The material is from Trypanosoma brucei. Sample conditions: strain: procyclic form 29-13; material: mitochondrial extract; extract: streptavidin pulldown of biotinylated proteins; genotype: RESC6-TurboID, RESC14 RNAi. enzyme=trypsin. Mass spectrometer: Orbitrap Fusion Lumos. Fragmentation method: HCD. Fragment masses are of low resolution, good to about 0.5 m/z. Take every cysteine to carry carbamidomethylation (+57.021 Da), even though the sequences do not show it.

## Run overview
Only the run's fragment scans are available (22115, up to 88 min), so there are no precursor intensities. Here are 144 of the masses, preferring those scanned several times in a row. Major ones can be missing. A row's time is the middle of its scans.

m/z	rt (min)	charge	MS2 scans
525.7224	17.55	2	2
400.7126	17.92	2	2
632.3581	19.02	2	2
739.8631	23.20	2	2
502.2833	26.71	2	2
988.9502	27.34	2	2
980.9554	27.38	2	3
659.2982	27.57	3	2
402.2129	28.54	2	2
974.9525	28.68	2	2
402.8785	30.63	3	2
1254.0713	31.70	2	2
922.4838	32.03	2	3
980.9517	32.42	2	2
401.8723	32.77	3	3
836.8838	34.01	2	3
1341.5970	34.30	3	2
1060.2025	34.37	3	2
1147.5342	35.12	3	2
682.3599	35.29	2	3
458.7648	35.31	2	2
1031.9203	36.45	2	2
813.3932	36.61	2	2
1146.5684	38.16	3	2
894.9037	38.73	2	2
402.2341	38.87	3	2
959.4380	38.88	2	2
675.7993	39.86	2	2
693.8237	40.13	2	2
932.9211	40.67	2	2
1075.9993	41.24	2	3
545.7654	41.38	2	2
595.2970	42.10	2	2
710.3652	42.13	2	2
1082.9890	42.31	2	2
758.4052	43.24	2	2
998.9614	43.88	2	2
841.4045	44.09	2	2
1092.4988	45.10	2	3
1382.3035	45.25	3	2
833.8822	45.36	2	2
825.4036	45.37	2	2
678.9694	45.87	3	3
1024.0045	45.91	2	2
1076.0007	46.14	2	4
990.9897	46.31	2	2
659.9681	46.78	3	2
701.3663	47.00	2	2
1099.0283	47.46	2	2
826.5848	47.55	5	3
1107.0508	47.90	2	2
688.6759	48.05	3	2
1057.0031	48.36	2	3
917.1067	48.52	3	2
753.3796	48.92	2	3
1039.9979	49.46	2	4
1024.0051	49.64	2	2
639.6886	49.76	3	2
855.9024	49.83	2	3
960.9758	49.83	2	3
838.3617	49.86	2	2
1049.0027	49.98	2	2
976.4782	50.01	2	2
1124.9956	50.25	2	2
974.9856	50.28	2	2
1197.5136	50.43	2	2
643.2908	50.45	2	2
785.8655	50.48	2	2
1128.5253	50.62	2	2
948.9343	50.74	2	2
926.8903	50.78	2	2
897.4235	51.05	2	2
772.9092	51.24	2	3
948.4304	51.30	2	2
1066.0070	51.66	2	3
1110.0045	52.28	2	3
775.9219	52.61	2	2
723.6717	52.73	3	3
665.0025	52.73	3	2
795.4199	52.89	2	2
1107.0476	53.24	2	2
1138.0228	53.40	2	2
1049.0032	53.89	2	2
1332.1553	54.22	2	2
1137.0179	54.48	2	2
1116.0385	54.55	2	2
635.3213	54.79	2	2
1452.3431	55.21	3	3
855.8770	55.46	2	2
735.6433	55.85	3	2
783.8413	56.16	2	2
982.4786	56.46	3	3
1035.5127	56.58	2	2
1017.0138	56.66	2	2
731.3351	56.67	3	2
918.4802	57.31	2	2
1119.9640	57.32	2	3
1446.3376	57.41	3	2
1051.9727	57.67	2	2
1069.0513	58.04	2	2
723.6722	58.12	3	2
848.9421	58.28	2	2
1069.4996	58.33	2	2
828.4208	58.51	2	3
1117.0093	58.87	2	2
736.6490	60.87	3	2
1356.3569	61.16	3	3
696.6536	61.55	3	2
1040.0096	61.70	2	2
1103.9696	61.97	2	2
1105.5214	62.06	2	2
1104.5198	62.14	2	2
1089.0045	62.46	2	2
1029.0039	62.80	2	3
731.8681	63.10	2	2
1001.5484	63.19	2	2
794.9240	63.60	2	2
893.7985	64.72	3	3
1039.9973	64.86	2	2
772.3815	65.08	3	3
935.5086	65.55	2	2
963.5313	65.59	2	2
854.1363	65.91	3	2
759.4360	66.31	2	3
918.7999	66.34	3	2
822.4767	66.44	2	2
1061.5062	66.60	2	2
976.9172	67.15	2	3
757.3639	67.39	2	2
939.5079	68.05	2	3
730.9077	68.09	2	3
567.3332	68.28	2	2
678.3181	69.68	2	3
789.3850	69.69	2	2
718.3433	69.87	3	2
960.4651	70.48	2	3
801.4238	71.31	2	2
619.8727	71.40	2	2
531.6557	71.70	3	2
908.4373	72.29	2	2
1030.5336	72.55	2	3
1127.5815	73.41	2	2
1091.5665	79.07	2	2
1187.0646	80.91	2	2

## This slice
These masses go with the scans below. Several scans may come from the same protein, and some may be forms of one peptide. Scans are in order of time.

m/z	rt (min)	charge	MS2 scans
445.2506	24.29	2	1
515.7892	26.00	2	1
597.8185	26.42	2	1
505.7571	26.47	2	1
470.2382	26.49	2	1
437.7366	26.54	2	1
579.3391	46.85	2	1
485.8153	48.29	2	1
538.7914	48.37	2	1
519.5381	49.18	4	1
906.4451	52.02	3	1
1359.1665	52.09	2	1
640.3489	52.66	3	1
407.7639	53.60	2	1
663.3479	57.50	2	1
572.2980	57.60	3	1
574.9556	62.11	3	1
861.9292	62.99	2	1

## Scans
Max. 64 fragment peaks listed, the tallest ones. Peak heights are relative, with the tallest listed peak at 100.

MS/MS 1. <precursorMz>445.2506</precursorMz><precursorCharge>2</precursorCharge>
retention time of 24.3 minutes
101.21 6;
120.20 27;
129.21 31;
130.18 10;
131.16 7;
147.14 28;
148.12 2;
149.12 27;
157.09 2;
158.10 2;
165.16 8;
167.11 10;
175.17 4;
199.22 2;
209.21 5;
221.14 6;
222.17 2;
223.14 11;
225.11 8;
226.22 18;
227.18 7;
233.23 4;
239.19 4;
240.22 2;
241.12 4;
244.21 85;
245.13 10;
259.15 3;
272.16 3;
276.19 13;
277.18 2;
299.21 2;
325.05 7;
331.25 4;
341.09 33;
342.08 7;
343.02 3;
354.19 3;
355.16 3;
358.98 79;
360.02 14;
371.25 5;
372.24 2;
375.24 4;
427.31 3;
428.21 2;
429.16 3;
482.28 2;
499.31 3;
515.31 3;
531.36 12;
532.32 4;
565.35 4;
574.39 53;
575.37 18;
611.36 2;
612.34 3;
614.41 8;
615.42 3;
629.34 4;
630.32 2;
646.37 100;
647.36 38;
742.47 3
Call: FQVRDPK
Chance of being right: 99%
Peak annotations: y1-H2O at 129.21; y1 at 147.14; y2-H2O at 226.22; y2 at 244.21; b2-NH3 at 259.15; b2 at 276.19; b3 at 375.24; y4 at 515.31; b4 at 531.36; b4 13C at 532.32; y5 at 614.41; y5 13C at 615.42; b5-NH3 at 629.34; b5-NH3 13C at 630.32; b5 at 646.37; b5 13C at 647.36; y6 at 742.47

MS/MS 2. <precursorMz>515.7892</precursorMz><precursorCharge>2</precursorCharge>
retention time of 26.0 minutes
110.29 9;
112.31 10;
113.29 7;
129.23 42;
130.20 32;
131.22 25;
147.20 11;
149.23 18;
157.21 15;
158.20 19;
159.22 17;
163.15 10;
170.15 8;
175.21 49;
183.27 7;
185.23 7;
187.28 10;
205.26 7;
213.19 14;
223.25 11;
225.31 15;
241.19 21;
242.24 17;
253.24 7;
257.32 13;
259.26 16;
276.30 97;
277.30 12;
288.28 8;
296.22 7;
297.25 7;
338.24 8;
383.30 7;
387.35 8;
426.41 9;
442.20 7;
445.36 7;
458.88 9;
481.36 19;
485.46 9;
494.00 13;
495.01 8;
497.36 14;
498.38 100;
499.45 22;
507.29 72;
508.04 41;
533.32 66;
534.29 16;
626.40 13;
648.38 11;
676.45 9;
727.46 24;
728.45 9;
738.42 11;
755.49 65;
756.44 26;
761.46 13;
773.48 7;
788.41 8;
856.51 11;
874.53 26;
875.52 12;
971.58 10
Call: RLLDAGETR
Chance of being right: 99%
Peak annotations: a1 at 129.23; y1-H2O at 157.21; y1-NH3 at 158.20; y1 at 175.21; b2-NH3 at 253.24; y2 at 276.30; b3 at 383.30; y4-NH3 at 445.36; b4-NH3 at 481.36; b4 at 498.38; b4 13C at 499.45; y5 at 533.32; y5 13C at 534.29; b6 at 626.40; y6 at 648.38; a7 at 727.46; b7-NH3 at 738.42; b7 at 755.49; b7 13C at 756.44; y7 at 761.46; b8 at 856.51; y8 at 874.53; y8 13C at 875.52

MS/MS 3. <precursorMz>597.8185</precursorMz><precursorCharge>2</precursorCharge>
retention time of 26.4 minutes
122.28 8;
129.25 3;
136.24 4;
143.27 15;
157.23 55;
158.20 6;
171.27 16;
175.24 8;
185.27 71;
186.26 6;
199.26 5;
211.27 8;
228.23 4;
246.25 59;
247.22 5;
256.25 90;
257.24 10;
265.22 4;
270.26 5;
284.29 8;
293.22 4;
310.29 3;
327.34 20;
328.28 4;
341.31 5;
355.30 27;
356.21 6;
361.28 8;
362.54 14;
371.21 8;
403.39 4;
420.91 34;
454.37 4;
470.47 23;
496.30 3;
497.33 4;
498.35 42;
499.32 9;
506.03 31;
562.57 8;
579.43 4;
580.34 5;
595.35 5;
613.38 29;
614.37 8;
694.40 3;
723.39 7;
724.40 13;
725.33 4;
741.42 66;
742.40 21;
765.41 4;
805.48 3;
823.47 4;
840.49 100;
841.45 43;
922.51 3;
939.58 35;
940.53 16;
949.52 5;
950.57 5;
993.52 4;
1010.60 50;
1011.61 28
Call: ALAVVQDHDAR
Chance of being right: 99%
Peak annotations: a2 at 157.23; y1 at 175.24; b2 at 185.27; y2 at 246.25; b3 at 256.25; a4 at 327.34; b4 at 355.30; b4 13C at 356.21; y3 at 361.28; y6 2+ at 371.21; y7 2+ at 420.91; b5 at 454.37; y8 2+ at 470.47; y4 at 498.35; y4 13C at 499.32; y9 2+ at 506.03; y10 2+ at 562.57; y5-H2O at 595.35; y5 at 613.38; y5 13C at 614.37; y6-H2O at 723.39; y6-NH3 at 724.40; y6-NH3 13C at 725.33; y6 at 741.42; y6 13C at 742.40; y7-NH3 at 823.47; y7 at 840.49; y7 13C at 841.45; y8-NH3 at 922.51; y8 at 939.58; y8 13C at 940.53; b9 at 949.52; y9-NH3 at 993.52; y9 at 1010.60; y9 13C at 1011.61

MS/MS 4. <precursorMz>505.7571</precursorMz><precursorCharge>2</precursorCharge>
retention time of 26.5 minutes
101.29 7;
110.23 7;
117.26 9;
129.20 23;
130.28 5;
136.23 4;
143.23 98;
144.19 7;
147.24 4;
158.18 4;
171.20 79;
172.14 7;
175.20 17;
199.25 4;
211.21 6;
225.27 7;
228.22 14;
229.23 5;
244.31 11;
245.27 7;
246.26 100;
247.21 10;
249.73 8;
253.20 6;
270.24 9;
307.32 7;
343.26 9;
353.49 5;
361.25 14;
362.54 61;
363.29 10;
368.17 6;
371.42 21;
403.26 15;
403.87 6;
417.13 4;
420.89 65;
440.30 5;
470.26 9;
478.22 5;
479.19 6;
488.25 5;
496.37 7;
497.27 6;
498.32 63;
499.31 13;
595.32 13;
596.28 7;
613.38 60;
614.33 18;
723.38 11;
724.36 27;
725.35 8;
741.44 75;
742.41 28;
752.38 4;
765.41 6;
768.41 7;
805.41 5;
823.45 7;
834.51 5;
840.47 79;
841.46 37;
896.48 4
Compared with scan 3, the neutral mass is about 184.12 Da lighter. Recurring here: scan 3's y3, y4, y5, y6, y6 2+, y7, y7 2+ and y8 2+. Shifted by that mass: that scan's b4 to 171.20 (b2 here), b5 to 270.24 (b3 here), b9 to 765.41 (b7 here).
Call: AVVQDHDAR
Chance of being right: 99%
Peak annotations: imm H at 110.23; a2 at 143.23; y1-NH3 at 158.18; b2 at 171.20; y1 at 175.20; y2-H2O at 228.22; y2 at 246.26; y4 2+ at 249.73; b3 at 270.24; y5 2+ at 307.32; y3-H2O at 343.26; y3 at 361.25; y6 2+ at 371.42; y7 2+ at 420.89; y8 2+ at 470.26; b5-NH3 at 496.37; y4 at 498.32; y4 13C at 499.31; y5-H2O at 595.32; y5 at 613.38; y5 13C at 614.33; y6-H2O at 723.38; y6-NH3 at 724.36; y6-NH3 13C at 725.35; y6 at 741.44; y6 13C at 742.41; b7 at 765.41; y7-NH3 at 823.45; y7 at 840.47; y7 13C at 841.46

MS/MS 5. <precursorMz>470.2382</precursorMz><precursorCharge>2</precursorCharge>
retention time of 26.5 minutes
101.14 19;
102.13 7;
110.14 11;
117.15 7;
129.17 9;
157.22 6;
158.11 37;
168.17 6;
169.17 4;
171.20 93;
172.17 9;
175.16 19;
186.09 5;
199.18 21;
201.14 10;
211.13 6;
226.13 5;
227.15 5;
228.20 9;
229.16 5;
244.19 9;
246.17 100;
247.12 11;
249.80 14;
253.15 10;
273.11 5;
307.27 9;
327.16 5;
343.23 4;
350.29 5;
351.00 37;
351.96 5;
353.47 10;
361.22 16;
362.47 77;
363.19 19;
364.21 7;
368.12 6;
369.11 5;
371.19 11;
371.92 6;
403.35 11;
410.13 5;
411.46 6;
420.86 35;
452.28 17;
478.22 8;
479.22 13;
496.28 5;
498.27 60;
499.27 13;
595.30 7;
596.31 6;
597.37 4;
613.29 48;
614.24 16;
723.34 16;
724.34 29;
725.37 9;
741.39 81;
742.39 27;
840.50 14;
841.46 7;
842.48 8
Against scan 4, this peptide measures about 71.04 Da lighter. Shared peaks include that scan's y4, y4 2+, y5, y5 2+, y6, y6 2+, y7 and y7 2+. Shifted by that mass: that scan's b3 to 199.18 (b2 here).
Call: VVQDHDAR
Chance of being right: 99%
Peak annotations: imm H at 110.14; y1-H2O at 157.22; y1-NH3 at 158.11; a2 at 171.20; y1 at 175.16; b2 at 199.18; y2-H2O at 228.20; y2 at 246.17; y4 2+ at 249.80; y5 2+ at 307.27; b3 at 327.16; y3-H2O at 343.23; y3 at 361.22; y6 2+ at 371.19; y7 2+ at 420.86; y4 at 498.27; y4 13C at 499.27; y5-H2O at 595.30; y5 at 613.29; y5 13C at 614.24; y6-H2O at 723.34; y6-NH3 at 724.34; y6-NH3 13C at 725.37; y6 at 741.39; y6 13C at 742.39; y7 at 840.50; y7 13C at 841.46

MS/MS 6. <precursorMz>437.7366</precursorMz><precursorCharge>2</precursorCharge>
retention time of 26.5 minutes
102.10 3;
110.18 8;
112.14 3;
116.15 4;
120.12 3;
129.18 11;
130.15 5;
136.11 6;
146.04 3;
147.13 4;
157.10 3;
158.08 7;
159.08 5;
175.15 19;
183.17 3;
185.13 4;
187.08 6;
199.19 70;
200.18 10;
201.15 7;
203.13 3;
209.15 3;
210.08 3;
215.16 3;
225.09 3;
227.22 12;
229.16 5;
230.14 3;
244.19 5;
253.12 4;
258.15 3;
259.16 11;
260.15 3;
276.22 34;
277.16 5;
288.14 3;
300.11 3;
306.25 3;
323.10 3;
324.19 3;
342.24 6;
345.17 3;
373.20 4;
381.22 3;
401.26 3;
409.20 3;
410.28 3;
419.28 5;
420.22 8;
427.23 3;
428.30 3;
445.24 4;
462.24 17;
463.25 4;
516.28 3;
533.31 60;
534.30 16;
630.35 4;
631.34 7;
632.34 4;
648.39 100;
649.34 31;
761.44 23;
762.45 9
Relative to scan 2, this peptide measures about 156.11 Da lighter. Recurring here: that scan's y1, y2, y5, y6 and y7. Shifted by that mass: that scan's b3 to 227.22 (b2 here), b4 to 342.24 (b3 here).
Call: LLDAGETR
Chance of being right: 99%
Peak annotations: y1-H2O at 157.10; y1-NH3 at 158.08; y1 at 175.15; a2 at 199.19; b2-H2O at 209.15; b2 at 227.22; y2-NH3 at 259.16; y2 at 276.22; b3 at 342.24; y4-NH3 at 445.24; y4 at 462.24; y4 13C at 463.25; y5-NH3 at 516.28; y5 at 533.31; y5 13C at 534.30; y6-H2O at 630.35; y6-NH3 at 631.34; y6-NH3 13C at 632.34; y6 at 648.39; y6 13C at 649.34; y7 at 761.44; y7 13C at 762.45

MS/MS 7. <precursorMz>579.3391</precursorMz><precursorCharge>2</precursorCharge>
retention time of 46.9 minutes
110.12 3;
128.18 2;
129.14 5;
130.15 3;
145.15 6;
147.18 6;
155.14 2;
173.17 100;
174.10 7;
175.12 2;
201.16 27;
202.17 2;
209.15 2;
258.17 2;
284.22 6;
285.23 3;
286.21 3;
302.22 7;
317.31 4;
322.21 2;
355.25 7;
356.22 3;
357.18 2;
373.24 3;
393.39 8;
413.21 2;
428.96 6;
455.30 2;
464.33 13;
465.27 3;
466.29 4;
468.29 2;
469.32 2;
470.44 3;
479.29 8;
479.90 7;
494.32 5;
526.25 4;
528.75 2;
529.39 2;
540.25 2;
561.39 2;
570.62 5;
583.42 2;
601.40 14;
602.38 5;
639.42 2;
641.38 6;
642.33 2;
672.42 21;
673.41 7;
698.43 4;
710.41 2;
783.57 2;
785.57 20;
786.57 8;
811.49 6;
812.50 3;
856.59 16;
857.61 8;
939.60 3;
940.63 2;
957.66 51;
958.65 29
Call: TVTALAHFGLK
Chance of being right: 99%
Peak annotations: imm H at 110.12; y1-H2O at 129.14; y1 at 147.18; a2 at 173.17; b2 at 201.16; b3-H2O at 284.22; b3 at 302.22; y3 at 317.31; b4-H2O at 355.25; b4 at 373.24; y7 2+ at 393.39; y8 2+ at 428.96; y4 at 464.33; y4 13C at 465.27; b5-H2O at 468.29; y9 2+ at 479.29; y5 at 601.40; y5 13C at 602.38; y6 at 672.42; y6 13C at 673.41; y7 at 785.57; y7 13C at 786.57; y8 at 856.59; y8 13C at 857.61; y9-H2O at 939.60; y9 at 957.66; y9 13C at 958.65

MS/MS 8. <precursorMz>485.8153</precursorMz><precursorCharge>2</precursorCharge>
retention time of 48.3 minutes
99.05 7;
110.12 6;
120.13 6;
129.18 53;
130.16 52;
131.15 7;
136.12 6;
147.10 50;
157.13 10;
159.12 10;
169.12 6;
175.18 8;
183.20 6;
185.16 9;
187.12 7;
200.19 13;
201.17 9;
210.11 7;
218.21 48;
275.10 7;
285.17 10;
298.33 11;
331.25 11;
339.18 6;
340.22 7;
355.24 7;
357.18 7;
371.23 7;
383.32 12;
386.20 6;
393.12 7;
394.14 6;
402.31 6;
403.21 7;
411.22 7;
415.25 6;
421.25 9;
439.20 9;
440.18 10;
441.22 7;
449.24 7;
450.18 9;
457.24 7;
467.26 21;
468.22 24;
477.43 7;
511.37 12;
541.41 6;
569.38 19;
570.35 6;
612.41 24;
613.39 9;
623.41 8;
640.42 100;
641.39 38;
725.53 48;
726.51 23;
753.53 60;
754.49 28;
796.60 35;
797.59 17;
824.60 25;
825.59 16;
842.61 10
Call: RLLWALAK
Chance of being right: 99%
Peak annotations: a1 at 129.18; y1 at 147.10; imm W at 159.12; y2-H2O at 200.19; y2 at 218.21; b4 2+ at 285.17; y3 at 331.25; a3 at 355.24; b3 at 383.32; y4 at 402.31; a4 at 541.41; b4 at 569.38; a5 at 612.41; b5-NH3 at 623.41; b5 at 640.42; b5 13C at 641.39; b6 at 753.53; b6 13C at 754.49; b7 at 824.60; b7 13C at 825.59

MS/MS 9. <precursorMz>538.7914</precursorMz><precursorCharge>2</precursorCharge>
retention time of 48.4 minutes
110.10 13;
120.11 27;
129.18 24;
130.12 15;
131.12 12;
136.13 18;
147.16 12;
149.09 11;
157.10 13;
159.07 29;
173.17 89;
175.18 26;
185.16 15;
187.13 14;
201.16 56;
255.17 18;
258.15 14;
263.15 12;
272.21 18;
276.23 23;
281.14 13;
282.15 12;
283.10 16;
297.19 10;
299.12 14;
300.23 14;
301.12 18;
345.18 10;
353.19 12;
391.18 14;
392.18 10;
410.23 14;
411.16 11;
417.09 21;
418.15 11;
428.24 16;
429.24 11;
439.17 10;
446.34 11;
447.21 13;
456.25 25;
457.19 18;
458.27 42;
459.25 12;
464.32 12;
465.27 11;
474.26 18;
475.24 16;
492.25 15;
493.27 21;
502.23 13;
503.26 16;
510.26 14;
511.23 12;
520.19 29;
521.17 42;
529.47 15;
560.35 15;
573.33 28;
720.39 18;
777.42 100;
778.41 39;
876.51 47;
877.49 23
Call: SLVGFDSVPR
Chance of being right: 99%
Peak annotations: imm F at 120.11; y1-H2O at 157.10; a2 at 173.17; y1 at 175.18; b2 at 201.16; y2-NH3 at 255.17; y2 or a3 at 272.21; b3 at 300.23; y4 at 458.27; y4 13C at 459.25; y5 at 573.33; y6 at 720.39; y7 at 777.42; y7 13C at 778.41; y8 at 876.51; y8 13C at 877.49

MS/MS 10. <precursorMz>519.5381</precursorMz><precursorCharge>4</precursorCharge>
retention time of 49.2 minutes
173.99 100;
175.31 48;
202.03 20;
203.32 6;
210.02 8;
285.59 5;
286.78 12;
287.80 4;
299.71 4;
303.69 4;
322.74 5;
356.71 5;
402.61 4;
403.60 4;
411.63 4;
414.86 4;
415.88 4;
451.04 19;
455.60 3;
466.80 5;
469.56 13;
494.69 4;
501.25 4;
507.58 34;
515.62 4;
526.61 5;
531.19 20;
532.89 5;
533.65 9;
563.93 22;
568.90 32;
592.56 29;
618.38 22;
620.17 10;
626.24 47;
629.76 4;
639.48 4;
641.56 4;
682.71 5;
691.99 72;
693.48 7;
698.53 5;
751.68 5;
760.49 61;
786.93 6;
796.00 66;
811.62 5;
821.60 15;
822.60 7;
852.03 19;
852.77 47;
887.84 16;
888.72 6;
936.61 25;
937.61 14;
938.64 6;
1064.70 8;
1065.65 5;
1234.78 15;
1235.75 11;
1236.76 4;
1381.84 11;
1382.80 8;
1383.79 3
Against scan 7, the neutral mass is about 917.46 Da heavier. Shifted by that mass, divided by the ion's charge: that scan's y1 to 1064.70 (y8 here), y3 to 1234.78 (y10 here), y4 to 1381.84 (y11 here), y7 2+ to 852.03 (y14 2+ here), y8 2+ to 887.84 (y15 2+ here).
Call: TVTALAHFGLKDEELFKR
Chance of being right: 98%
Peak annotations: y1 at 175.31; y8 2+ at 532.89; y6 at 821.60; y6 13C at 822.60; y14 2+ at 852.03; y15 2+ at 887.84; y7 at 936.61; y7 13C at 937.61; y8 at 1064.70; y8 13C at 1065.65; y10 at 1234.78; y10 13C at 1235.75; y11 at 1381.84; y11 13C at 1382.80

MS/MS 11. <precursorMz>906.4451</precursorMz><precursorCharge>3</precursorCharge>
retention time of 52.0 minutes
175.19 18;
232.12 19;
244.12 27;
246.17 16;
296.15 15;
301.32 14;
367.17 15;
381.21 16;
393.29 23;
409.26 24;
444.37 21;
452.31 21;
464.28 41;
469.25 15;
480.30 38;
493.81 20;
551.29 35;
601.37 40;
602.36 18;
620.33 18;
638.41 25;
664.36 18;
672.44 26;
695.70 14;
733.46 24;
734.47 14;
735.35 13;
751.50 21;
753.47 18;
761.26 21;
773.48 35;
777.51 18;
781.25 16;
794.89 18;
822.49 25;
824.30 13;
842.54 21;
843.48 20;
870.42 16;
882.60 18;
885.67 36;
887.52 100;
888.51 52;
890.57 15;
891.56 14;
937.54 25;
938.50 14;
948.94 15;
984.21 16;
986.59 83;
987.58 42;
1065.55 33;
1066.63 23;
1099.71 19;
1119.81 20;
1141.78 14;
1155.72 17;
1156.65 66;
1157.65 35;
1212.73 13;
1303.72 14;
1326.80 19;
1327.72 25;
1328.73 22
Call: LASHAASIADQFDAM[Dioxidation]GLVNTAHAFAR
Chance of being right: 90%
Peak annotations: y1 at 175.19; y2 at 246.17; y5 2+ at 301.32; y3 at 393.29; b4 at 409.26; y8 2+ at 444.37; a5 at 452.31; y4 at 464.28; b10 2+ at 469.25; b5 at 480.30; y9 2+ at 493.81; b6 at 551.29; y5 at 601.37; y5 13C at 602.36; b7-H2O at 620.33; b7 at 638.41; b13 2+ at 664.36; y6 at 672.44; b8-H2O at 733.46; b8-H2O 13C at 734.47; b8 at 751.50; y14 2+ at 753.47; y7 at 773.48; b9 at 822.49; y8 at 887.52; y8 13C at 888.51; b10 at 937.54; b10 13C at 938.50; y18 2+ at 984.21; y9 at 986.59; y9 13C at 987.58; b11 at 1065.55; b11 13C at 1066.63; y10 at 1099.71; y21 2+ at 1119.81; y11 at 1156.65; y11 13C at 1157.65; b12 at 1212.73; b13 at 1327.72; b13 13C at 1328.73

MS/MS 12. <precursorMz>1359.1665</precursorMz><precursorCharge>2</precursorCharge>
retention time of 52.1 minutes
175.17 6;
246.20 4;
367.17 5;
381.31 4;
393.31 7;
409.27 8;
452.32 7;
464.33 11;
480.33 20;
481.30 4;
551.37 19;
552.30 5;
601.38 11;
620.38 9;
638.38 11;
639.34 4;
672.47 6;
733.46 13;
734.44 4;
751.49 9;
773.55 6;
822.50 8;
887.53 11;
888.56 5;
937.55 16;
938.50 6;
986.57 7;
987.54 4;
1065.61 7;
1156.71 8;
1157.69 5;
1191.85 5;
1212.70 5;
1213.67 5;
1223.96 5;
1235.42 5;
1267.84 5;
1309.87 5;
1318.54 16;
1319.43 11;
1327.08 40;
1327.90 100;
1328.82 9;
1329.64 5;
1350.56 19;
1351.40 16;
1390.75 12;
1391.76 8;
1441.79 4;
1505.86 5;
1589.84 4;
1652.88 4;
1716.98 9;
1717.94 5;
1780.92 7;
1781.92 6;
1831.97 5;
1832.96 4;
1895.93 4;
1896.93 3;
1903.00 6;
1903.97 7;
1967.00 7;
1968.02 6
The same neutral mass as scan 11, at another charge and at about the same time. Shared peaks include that scan's y3, y4, y5, y6, y7, y8, y9 and y11.
Call: LASHAASIADQFDAM[Dioxidation]GLVNTAHAFAR
Chance of being right: 90%
Peak annotations: y1 at 175.17; y2 at 246.20; a4 at 381.31; y3 at 393.31; b4 at 409.27; a5 at 452.32; y4 at 464.33; b5 at 480.33; b5 13C at 481.30; b6 at 551.37; b6 13C at 552.30; y5 at 601.38; b7-H2O at 620.38; b7 at 638.38; b7 13C at 639.34; y6 at 672.47; b8-H2O at 733.46; b8 at 751.49; y7 at 773.55; b9 at 822.50; y8 at 887.53; y8 13C at 888.56; b10 at 937.55; b10 13C at 938.50; y9 at 986.57; y9 13C at 987.54; b11 at 1065.61; y11 at 1156.71; y11 13C at 1157.69; b12 at 1212.70; b13 at 1327.90; b13 13C at 1328.82; parent-H2O 2+ at 1350.56; y13 at 1390.75; y13 13C at 1391.76; y14 at 1505.86; y15 at 1652.88; y16 at 1780.92; y16 13C at 1781.92; y17 at 1895.93; y17 13C at 1896.93; y18 at 1967.00; y18 13C at 1968.02

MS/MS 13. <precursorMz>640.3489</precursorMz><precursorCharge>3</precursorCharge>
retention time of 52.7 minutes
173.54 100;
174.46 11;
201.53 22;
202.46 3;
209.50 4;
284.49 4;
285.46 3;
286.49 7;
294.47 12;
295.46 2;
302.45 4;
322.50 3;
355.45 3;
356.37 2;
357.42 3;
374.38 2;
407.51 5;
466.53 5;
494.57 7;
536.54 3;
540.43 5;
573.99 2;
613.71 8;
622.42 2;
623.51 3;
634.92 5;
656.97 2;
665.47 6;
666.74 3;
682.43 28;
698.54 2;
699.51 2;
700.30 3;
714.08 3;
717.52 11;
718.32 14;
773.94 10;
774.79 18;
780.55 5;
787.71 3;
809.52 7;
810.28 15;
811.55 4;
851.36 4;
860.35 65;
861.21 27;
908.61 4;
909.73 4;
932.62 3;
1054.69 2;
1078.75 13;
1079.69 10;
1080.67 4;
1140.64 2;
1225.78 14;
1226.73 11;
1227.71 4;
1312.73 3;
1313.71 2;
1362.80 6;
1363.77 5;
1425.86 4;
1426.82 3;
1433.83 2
Against scan 10, this peptide measures about 156.10 Da lighter. Shifted by that mass: scan 10's y6 to 665.47 (y5 here), y7 to 780.55 (y6 here), y8 to 908.61 (y7 here), y10 to 1078.75 (y9 here), y11 to 1225.78 (y10 here).
Call: TVTALAHFGLKDEELFK
Chance of being right: 99%
Peak annotations: y2 at 294.47; b3 at 302.45; y3 at 407.51; y4 at 536.54; y10 2+ at 613.71; y5 at 665.47; y12 2+ at 717.52; y13 2+ at 773.94; y6 at 780.55; y14 2+ at 809.52; y15 2+ at 860.35; y7 at 908.61; y9 at 1078.75; y9 13C at 1079.69; y10 at 1225.78; y10 13C at 1226.73; y11 at 1362.80; y11 13C at 1363.77; y12 at 1433.83

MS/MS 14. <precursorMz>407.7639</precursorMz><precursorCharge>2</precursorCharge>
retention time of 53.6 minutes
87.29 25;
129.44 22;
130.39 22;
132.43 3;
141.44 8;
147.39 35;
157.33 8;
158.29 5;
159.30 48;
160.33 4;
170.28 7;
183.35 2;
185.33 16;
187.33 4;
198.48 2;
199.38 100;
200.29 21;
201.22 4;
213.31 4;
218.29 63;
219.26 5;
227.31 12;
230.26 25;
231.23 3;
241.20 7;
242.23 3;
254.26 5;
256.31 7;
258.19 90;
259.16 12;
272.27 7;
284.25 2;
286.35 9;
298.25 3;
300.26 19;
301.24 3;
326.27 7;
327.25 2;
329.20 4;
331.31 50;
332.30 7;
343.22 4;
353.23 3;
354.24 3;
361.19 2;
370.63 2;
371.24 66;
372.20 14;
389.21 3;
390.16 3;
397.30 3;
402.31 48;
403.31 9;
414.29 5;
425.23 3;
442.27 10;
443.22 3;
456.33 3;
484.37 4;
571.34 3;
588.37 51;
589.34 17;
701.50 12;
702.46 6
Against scan 8, the neutral mass is about 156.10 Da lighter. Shared peaks include scan 8's y2, y3 and y4. Moved by the same mass: that scan's b3 to 227.31 (b2 here), b5 to 484.37 (b4 here).
Call: LLWALAK
Chance of being right: 99%
Peak annotations: imm W at 159.30; a2 at 199.38; y2 at 218.29; b2 at 227.31; y3 at 331.31; y4 at 402.31; y4 13C at 403.31; a4 at 456.33; b4 at 484.37; y5 at 588.37; y5 13C at 589.34; y6 at 701.50; y6 13C at 702.46

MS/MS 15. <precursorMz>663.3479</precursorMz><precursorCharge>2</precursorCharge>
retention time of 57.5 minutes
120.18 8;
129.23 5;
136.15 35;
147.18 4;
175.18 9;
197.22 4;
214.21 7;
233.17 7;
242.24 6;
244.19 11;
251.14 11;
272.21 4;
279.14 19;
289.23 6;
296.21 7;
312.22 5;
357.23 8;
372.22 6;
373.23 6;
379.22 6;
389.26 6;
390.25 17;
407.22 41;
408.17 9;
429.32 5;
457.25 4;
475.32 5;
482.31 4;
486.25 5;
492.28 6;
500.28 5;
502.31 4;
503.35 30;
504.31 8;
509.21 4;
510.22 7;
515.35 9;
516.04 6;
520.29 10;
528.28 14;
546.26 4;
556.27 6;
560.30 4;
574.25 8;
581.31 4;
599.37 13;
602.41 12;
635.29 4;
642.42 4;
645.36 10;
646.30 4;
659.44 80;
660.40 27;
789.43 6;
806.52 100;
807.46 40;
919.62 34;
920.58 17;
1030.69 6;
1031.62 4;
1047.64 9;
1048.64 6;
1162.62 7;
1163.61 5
Call: YDQLFGVLTNR
Chance of being right: 99%
Peak annotations: imm F at 120.18; y1 at 175.18; a2 at 251.14; y2-NH3 at 272.21; b2 at 279.14; y2 at 289.23; y3-H2O at 372.22; y3-NH3 at 373.23; a3 at 379.22; b3-H2O at 389.26; y3 at 390.25; b3 at 407.22; b3 13C at 408.17; y4-NH3 at 486.25; a4 at 492.28; b4-H2O at 502.31; y4 at 503.35; y4 13C at 504.31; y9-H2O 2+ at 515.35; b4 at 520.29; y5 at 602.41; y6-NH3 at 642.42; y6 at 659.44; y6 13C at 660.40; y7-NH3 at 789.43; y7 at 806.52; y7 13C at 807.46; y8 at 919.62; y8 13C at 920.58; y9-NH3 at 1030.69; y9-NH3 13C at 1031.62; y9 at 1047.64; y9 13C at 1048.64; y10 at 1162.62; y10 13C at 1163.61

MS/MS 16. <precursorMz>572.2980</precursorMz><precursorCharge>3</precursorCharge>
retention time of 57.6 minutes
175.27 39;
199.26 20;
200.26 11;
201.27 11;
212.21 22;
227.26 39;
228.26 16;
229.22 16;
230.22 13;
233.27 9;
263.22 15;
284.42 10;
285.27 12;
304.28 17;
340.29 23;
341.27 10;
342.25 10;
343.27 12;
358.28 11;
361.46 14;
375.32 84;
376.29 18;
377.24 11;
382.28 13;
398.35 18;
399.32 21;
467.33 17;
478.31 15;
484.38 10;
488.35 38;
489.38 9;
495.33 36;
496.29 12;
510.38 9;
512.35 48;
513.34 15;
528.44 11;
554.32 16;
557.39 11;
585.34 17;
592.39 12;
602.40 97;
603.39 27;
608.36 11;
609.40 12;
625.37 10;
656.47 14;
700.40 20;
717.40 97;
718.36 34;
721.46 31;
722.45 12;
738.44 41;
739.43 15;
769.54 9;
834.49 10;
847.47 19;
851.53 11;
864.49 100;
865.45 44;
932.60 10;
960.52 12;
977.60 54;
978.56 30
Call: IGINNPELFDNLAER
Chance of being right: 99%
Peak annotations: y1 at 175.27; y2 at 304.28; y3-NH3 at 358.28; y3 at 375.32; y3 13C at 376.29; b4 at 398.35; a5 at 484.38; y4 at 488.35; b5-NH3 at 495.33; b5-NH3 13C at 496.29; b5 at 512.35; b5 13C at 513.34; b10 2+ at 557.39; y5-NH3 at 585.34; b6-NH3 at 592.39; y5 at 602.40; y5 13C at 603.39; b6 at 609.40; y6-NH3 at 700.40; y6 at 717.40; y6 13C at 718.36; b7 at 738.44; b7 13C at 739.43; y7-NH3 at 847.47; b8 at 851.53; y7 at 864.49; y7 13C at 865.45; y8-NH3 at 960.52; y8 at 977.60; y8 13C at 978.56

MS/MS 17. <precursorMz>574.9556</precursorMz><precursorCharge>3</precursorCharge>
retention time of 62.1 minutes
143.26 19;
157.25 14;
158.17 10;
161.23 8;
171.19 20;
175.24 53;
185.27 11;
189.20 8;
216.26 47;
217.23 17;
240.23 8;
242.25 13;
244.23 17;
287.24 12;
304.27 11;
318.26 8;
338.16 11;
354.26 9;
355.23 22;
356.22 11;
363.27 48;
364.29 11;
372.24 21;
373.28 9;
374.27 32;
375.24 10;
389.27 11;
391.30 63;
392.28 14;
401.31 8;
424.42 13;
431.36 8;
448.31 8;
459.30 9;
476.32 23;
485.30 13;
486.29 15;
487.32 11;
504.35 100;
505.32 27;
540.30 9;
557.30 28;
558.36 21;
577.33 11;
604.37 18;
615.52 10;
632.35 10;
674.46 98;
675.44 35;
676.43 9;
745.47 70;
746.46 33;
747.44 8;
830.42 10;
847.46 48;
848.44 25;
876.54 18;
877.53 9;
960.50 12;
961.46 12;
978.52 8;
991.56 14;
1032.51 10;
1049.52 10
Call: TNFLQQDMAVALSER
Chance of being right: 99%
Peak annotations: y1 at 175.24; b2 at 216.26; y2-NH3 at 287.24; y2 at 304.27; b3 at 363.27; b3 13C at 364.29; y3-NH3 at 374.27; y3-NH3 13C at 375.24; y3 at 391.30; y3 13C at 392.28; b7 2+ at 424.42; a4 at 448.31; b4-NH3 at 459.30; b4 at 476.32; y4-H2O at 486.29; y4 at 504.35; y4 13C at 505.32; b5 at 604.37; y6 at 674.46; y6 13C at 675.44; y7 at 745.47; y7 13C at 746.46; b7 at 847.46; b7 13C at 848.44; y8 at 876.54; y8 13C at 877.53; b8-H2O at 960.50; b8 at 978.52; y9 at 991.56; b9 at 1049.52

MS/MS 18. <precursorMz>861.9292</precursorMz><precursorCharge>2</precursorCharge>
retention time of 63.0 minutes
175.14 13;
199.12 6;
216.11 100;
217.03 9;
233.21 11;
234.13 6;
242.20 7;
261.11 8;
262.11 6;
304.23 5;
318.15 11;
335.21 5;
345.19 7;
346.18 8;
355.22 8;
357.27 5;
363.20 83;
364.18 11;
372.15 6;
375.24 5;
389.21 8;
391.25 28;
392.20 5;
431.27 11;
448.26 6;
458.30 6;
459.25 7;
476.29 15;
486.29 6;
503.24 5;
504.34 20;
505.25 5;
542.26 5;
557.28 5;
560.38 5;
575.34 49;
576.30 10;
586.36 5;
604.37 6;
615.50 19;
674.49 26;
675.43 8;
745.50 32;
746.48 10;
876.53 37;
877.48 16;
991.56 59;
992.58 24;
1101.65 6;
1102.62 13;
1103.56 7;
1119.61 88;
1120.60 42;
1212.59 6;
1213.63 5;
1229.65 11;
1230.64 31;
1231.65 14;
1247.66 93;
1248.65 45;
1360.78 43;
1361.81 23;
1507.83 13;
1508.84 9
Same neutral mass as scan 17, at another charge. The peaks in common include that scan's y1, y2, y3, y4, y6, y7, y8 and y9.
Call: TNFLQQDMAVALSER
Chance of being right: 99%
Peak annotations: y1 at 175.14; b2-NH3 at 199.12; b2 at 216.11; y2 at 304.23; a3 at 335.21; b3-H2O at 345.19; b3-NH3 at 346.18; b3 at 363.20; b3 13C at 364.18; y3 at 391.25; y3 13C at 392.20; a4 at 448.26; b4-H2O at 458.30; b4-NH3 at 459.25; b4 at 476.29; y4-H2O at 486.29; y4 at 504.34; y4 13C at 505.25; y5-H2O at 557.28; y10 2+ at 560.38; y5 at 575.34; y5 13C at 576.30; b5-H2O at 586.36; b5 at 604.37; y11-H2O 2+ at 615.50; y6 at 674.49; y6 13C at 675.43; y7 at 745.50; y7 13C at 746.48; y8 at 876.53; y8 13C at 877.48; y9 at 991.56; y9 13C at 992.58; y10-H2O at 1101.65; y10-NH3 at 1102.62; y10-NH3 13C at 1103.56; y10 at 1119.61; y10 13C at 1120.60; y11-H2O at 1229.65; y11-NH3 at 1230.64; y11-NH3 13C at 1231.65; y11 at 1247.66; y11 13C at 1248.65; y12 at 1360.78; y12 13C at 1361.81; y13 at 1507.83; y13 13C at 1508.84

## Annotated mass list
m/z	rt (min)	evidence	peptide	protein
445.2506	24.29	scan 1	FQVRDPK	Tb05.26K5.120
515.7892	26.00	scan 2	RLLDAGETR	Tb05.26K5.120
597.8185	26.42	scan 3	ALAVVQDHDAR	Tb05.26K5.120
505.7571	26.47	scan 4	AVVQDHDAR	Tb05.26K5.120
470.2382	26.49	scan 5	VVQDHDAR	Tb05.26K5.120
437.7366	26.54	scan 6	LLDAGETR	Tb05.26K5.120
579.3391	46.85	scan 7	TVTALAHFGLK	Tb05.26K5.120
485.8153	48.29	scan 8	RLLWALAK	Tb05.26K5.120
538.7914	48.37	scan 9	SLVGFDSVPR	Uncharacterized protein (Q382Q7)
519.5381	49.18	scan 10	TVTALAHFGLKDEELFKR	Tb05.26K5.120
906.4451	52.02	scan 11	LASHAASIADQFDAM[Dioxidation]GLVNTAHAFAR	Tb05.26K5.120
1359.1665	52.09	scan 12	LASHAASIADQFDAM[Dioxidation]GLVNTAHAFAR	Tb05.26K5.120
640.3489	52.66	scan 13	TVTALAHFGLKDEELFK	Tb05.26K5.120
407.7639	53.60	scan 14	LLWALAK	Tb05.26K5.120
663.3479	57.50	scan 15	YDQLFGVLTNR	Tb05.26K5.120
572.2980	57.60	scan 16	IGINNPELFDNLAER	Tb05.26K5.120
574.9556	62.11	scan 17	TNFLQQDMAVALSER	Tb05.26K5.120
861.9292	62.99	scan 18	TNFLQQDMAVALSER	Tb05.26K5.120

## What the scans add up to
- Scans 1, 2, 3, 4, 5, 6, 7, 8, 10, 11, 12, 13, 14, 15, 16, 17 and 18: 15 peptides of RNA-editing substrate-binding complex 6 protein domain-containing protein (Tb05.26K5.120, Q57ZX7). These scans cover residues 312-322, 345-370, 375-433 and 439-462 of its 516 residues.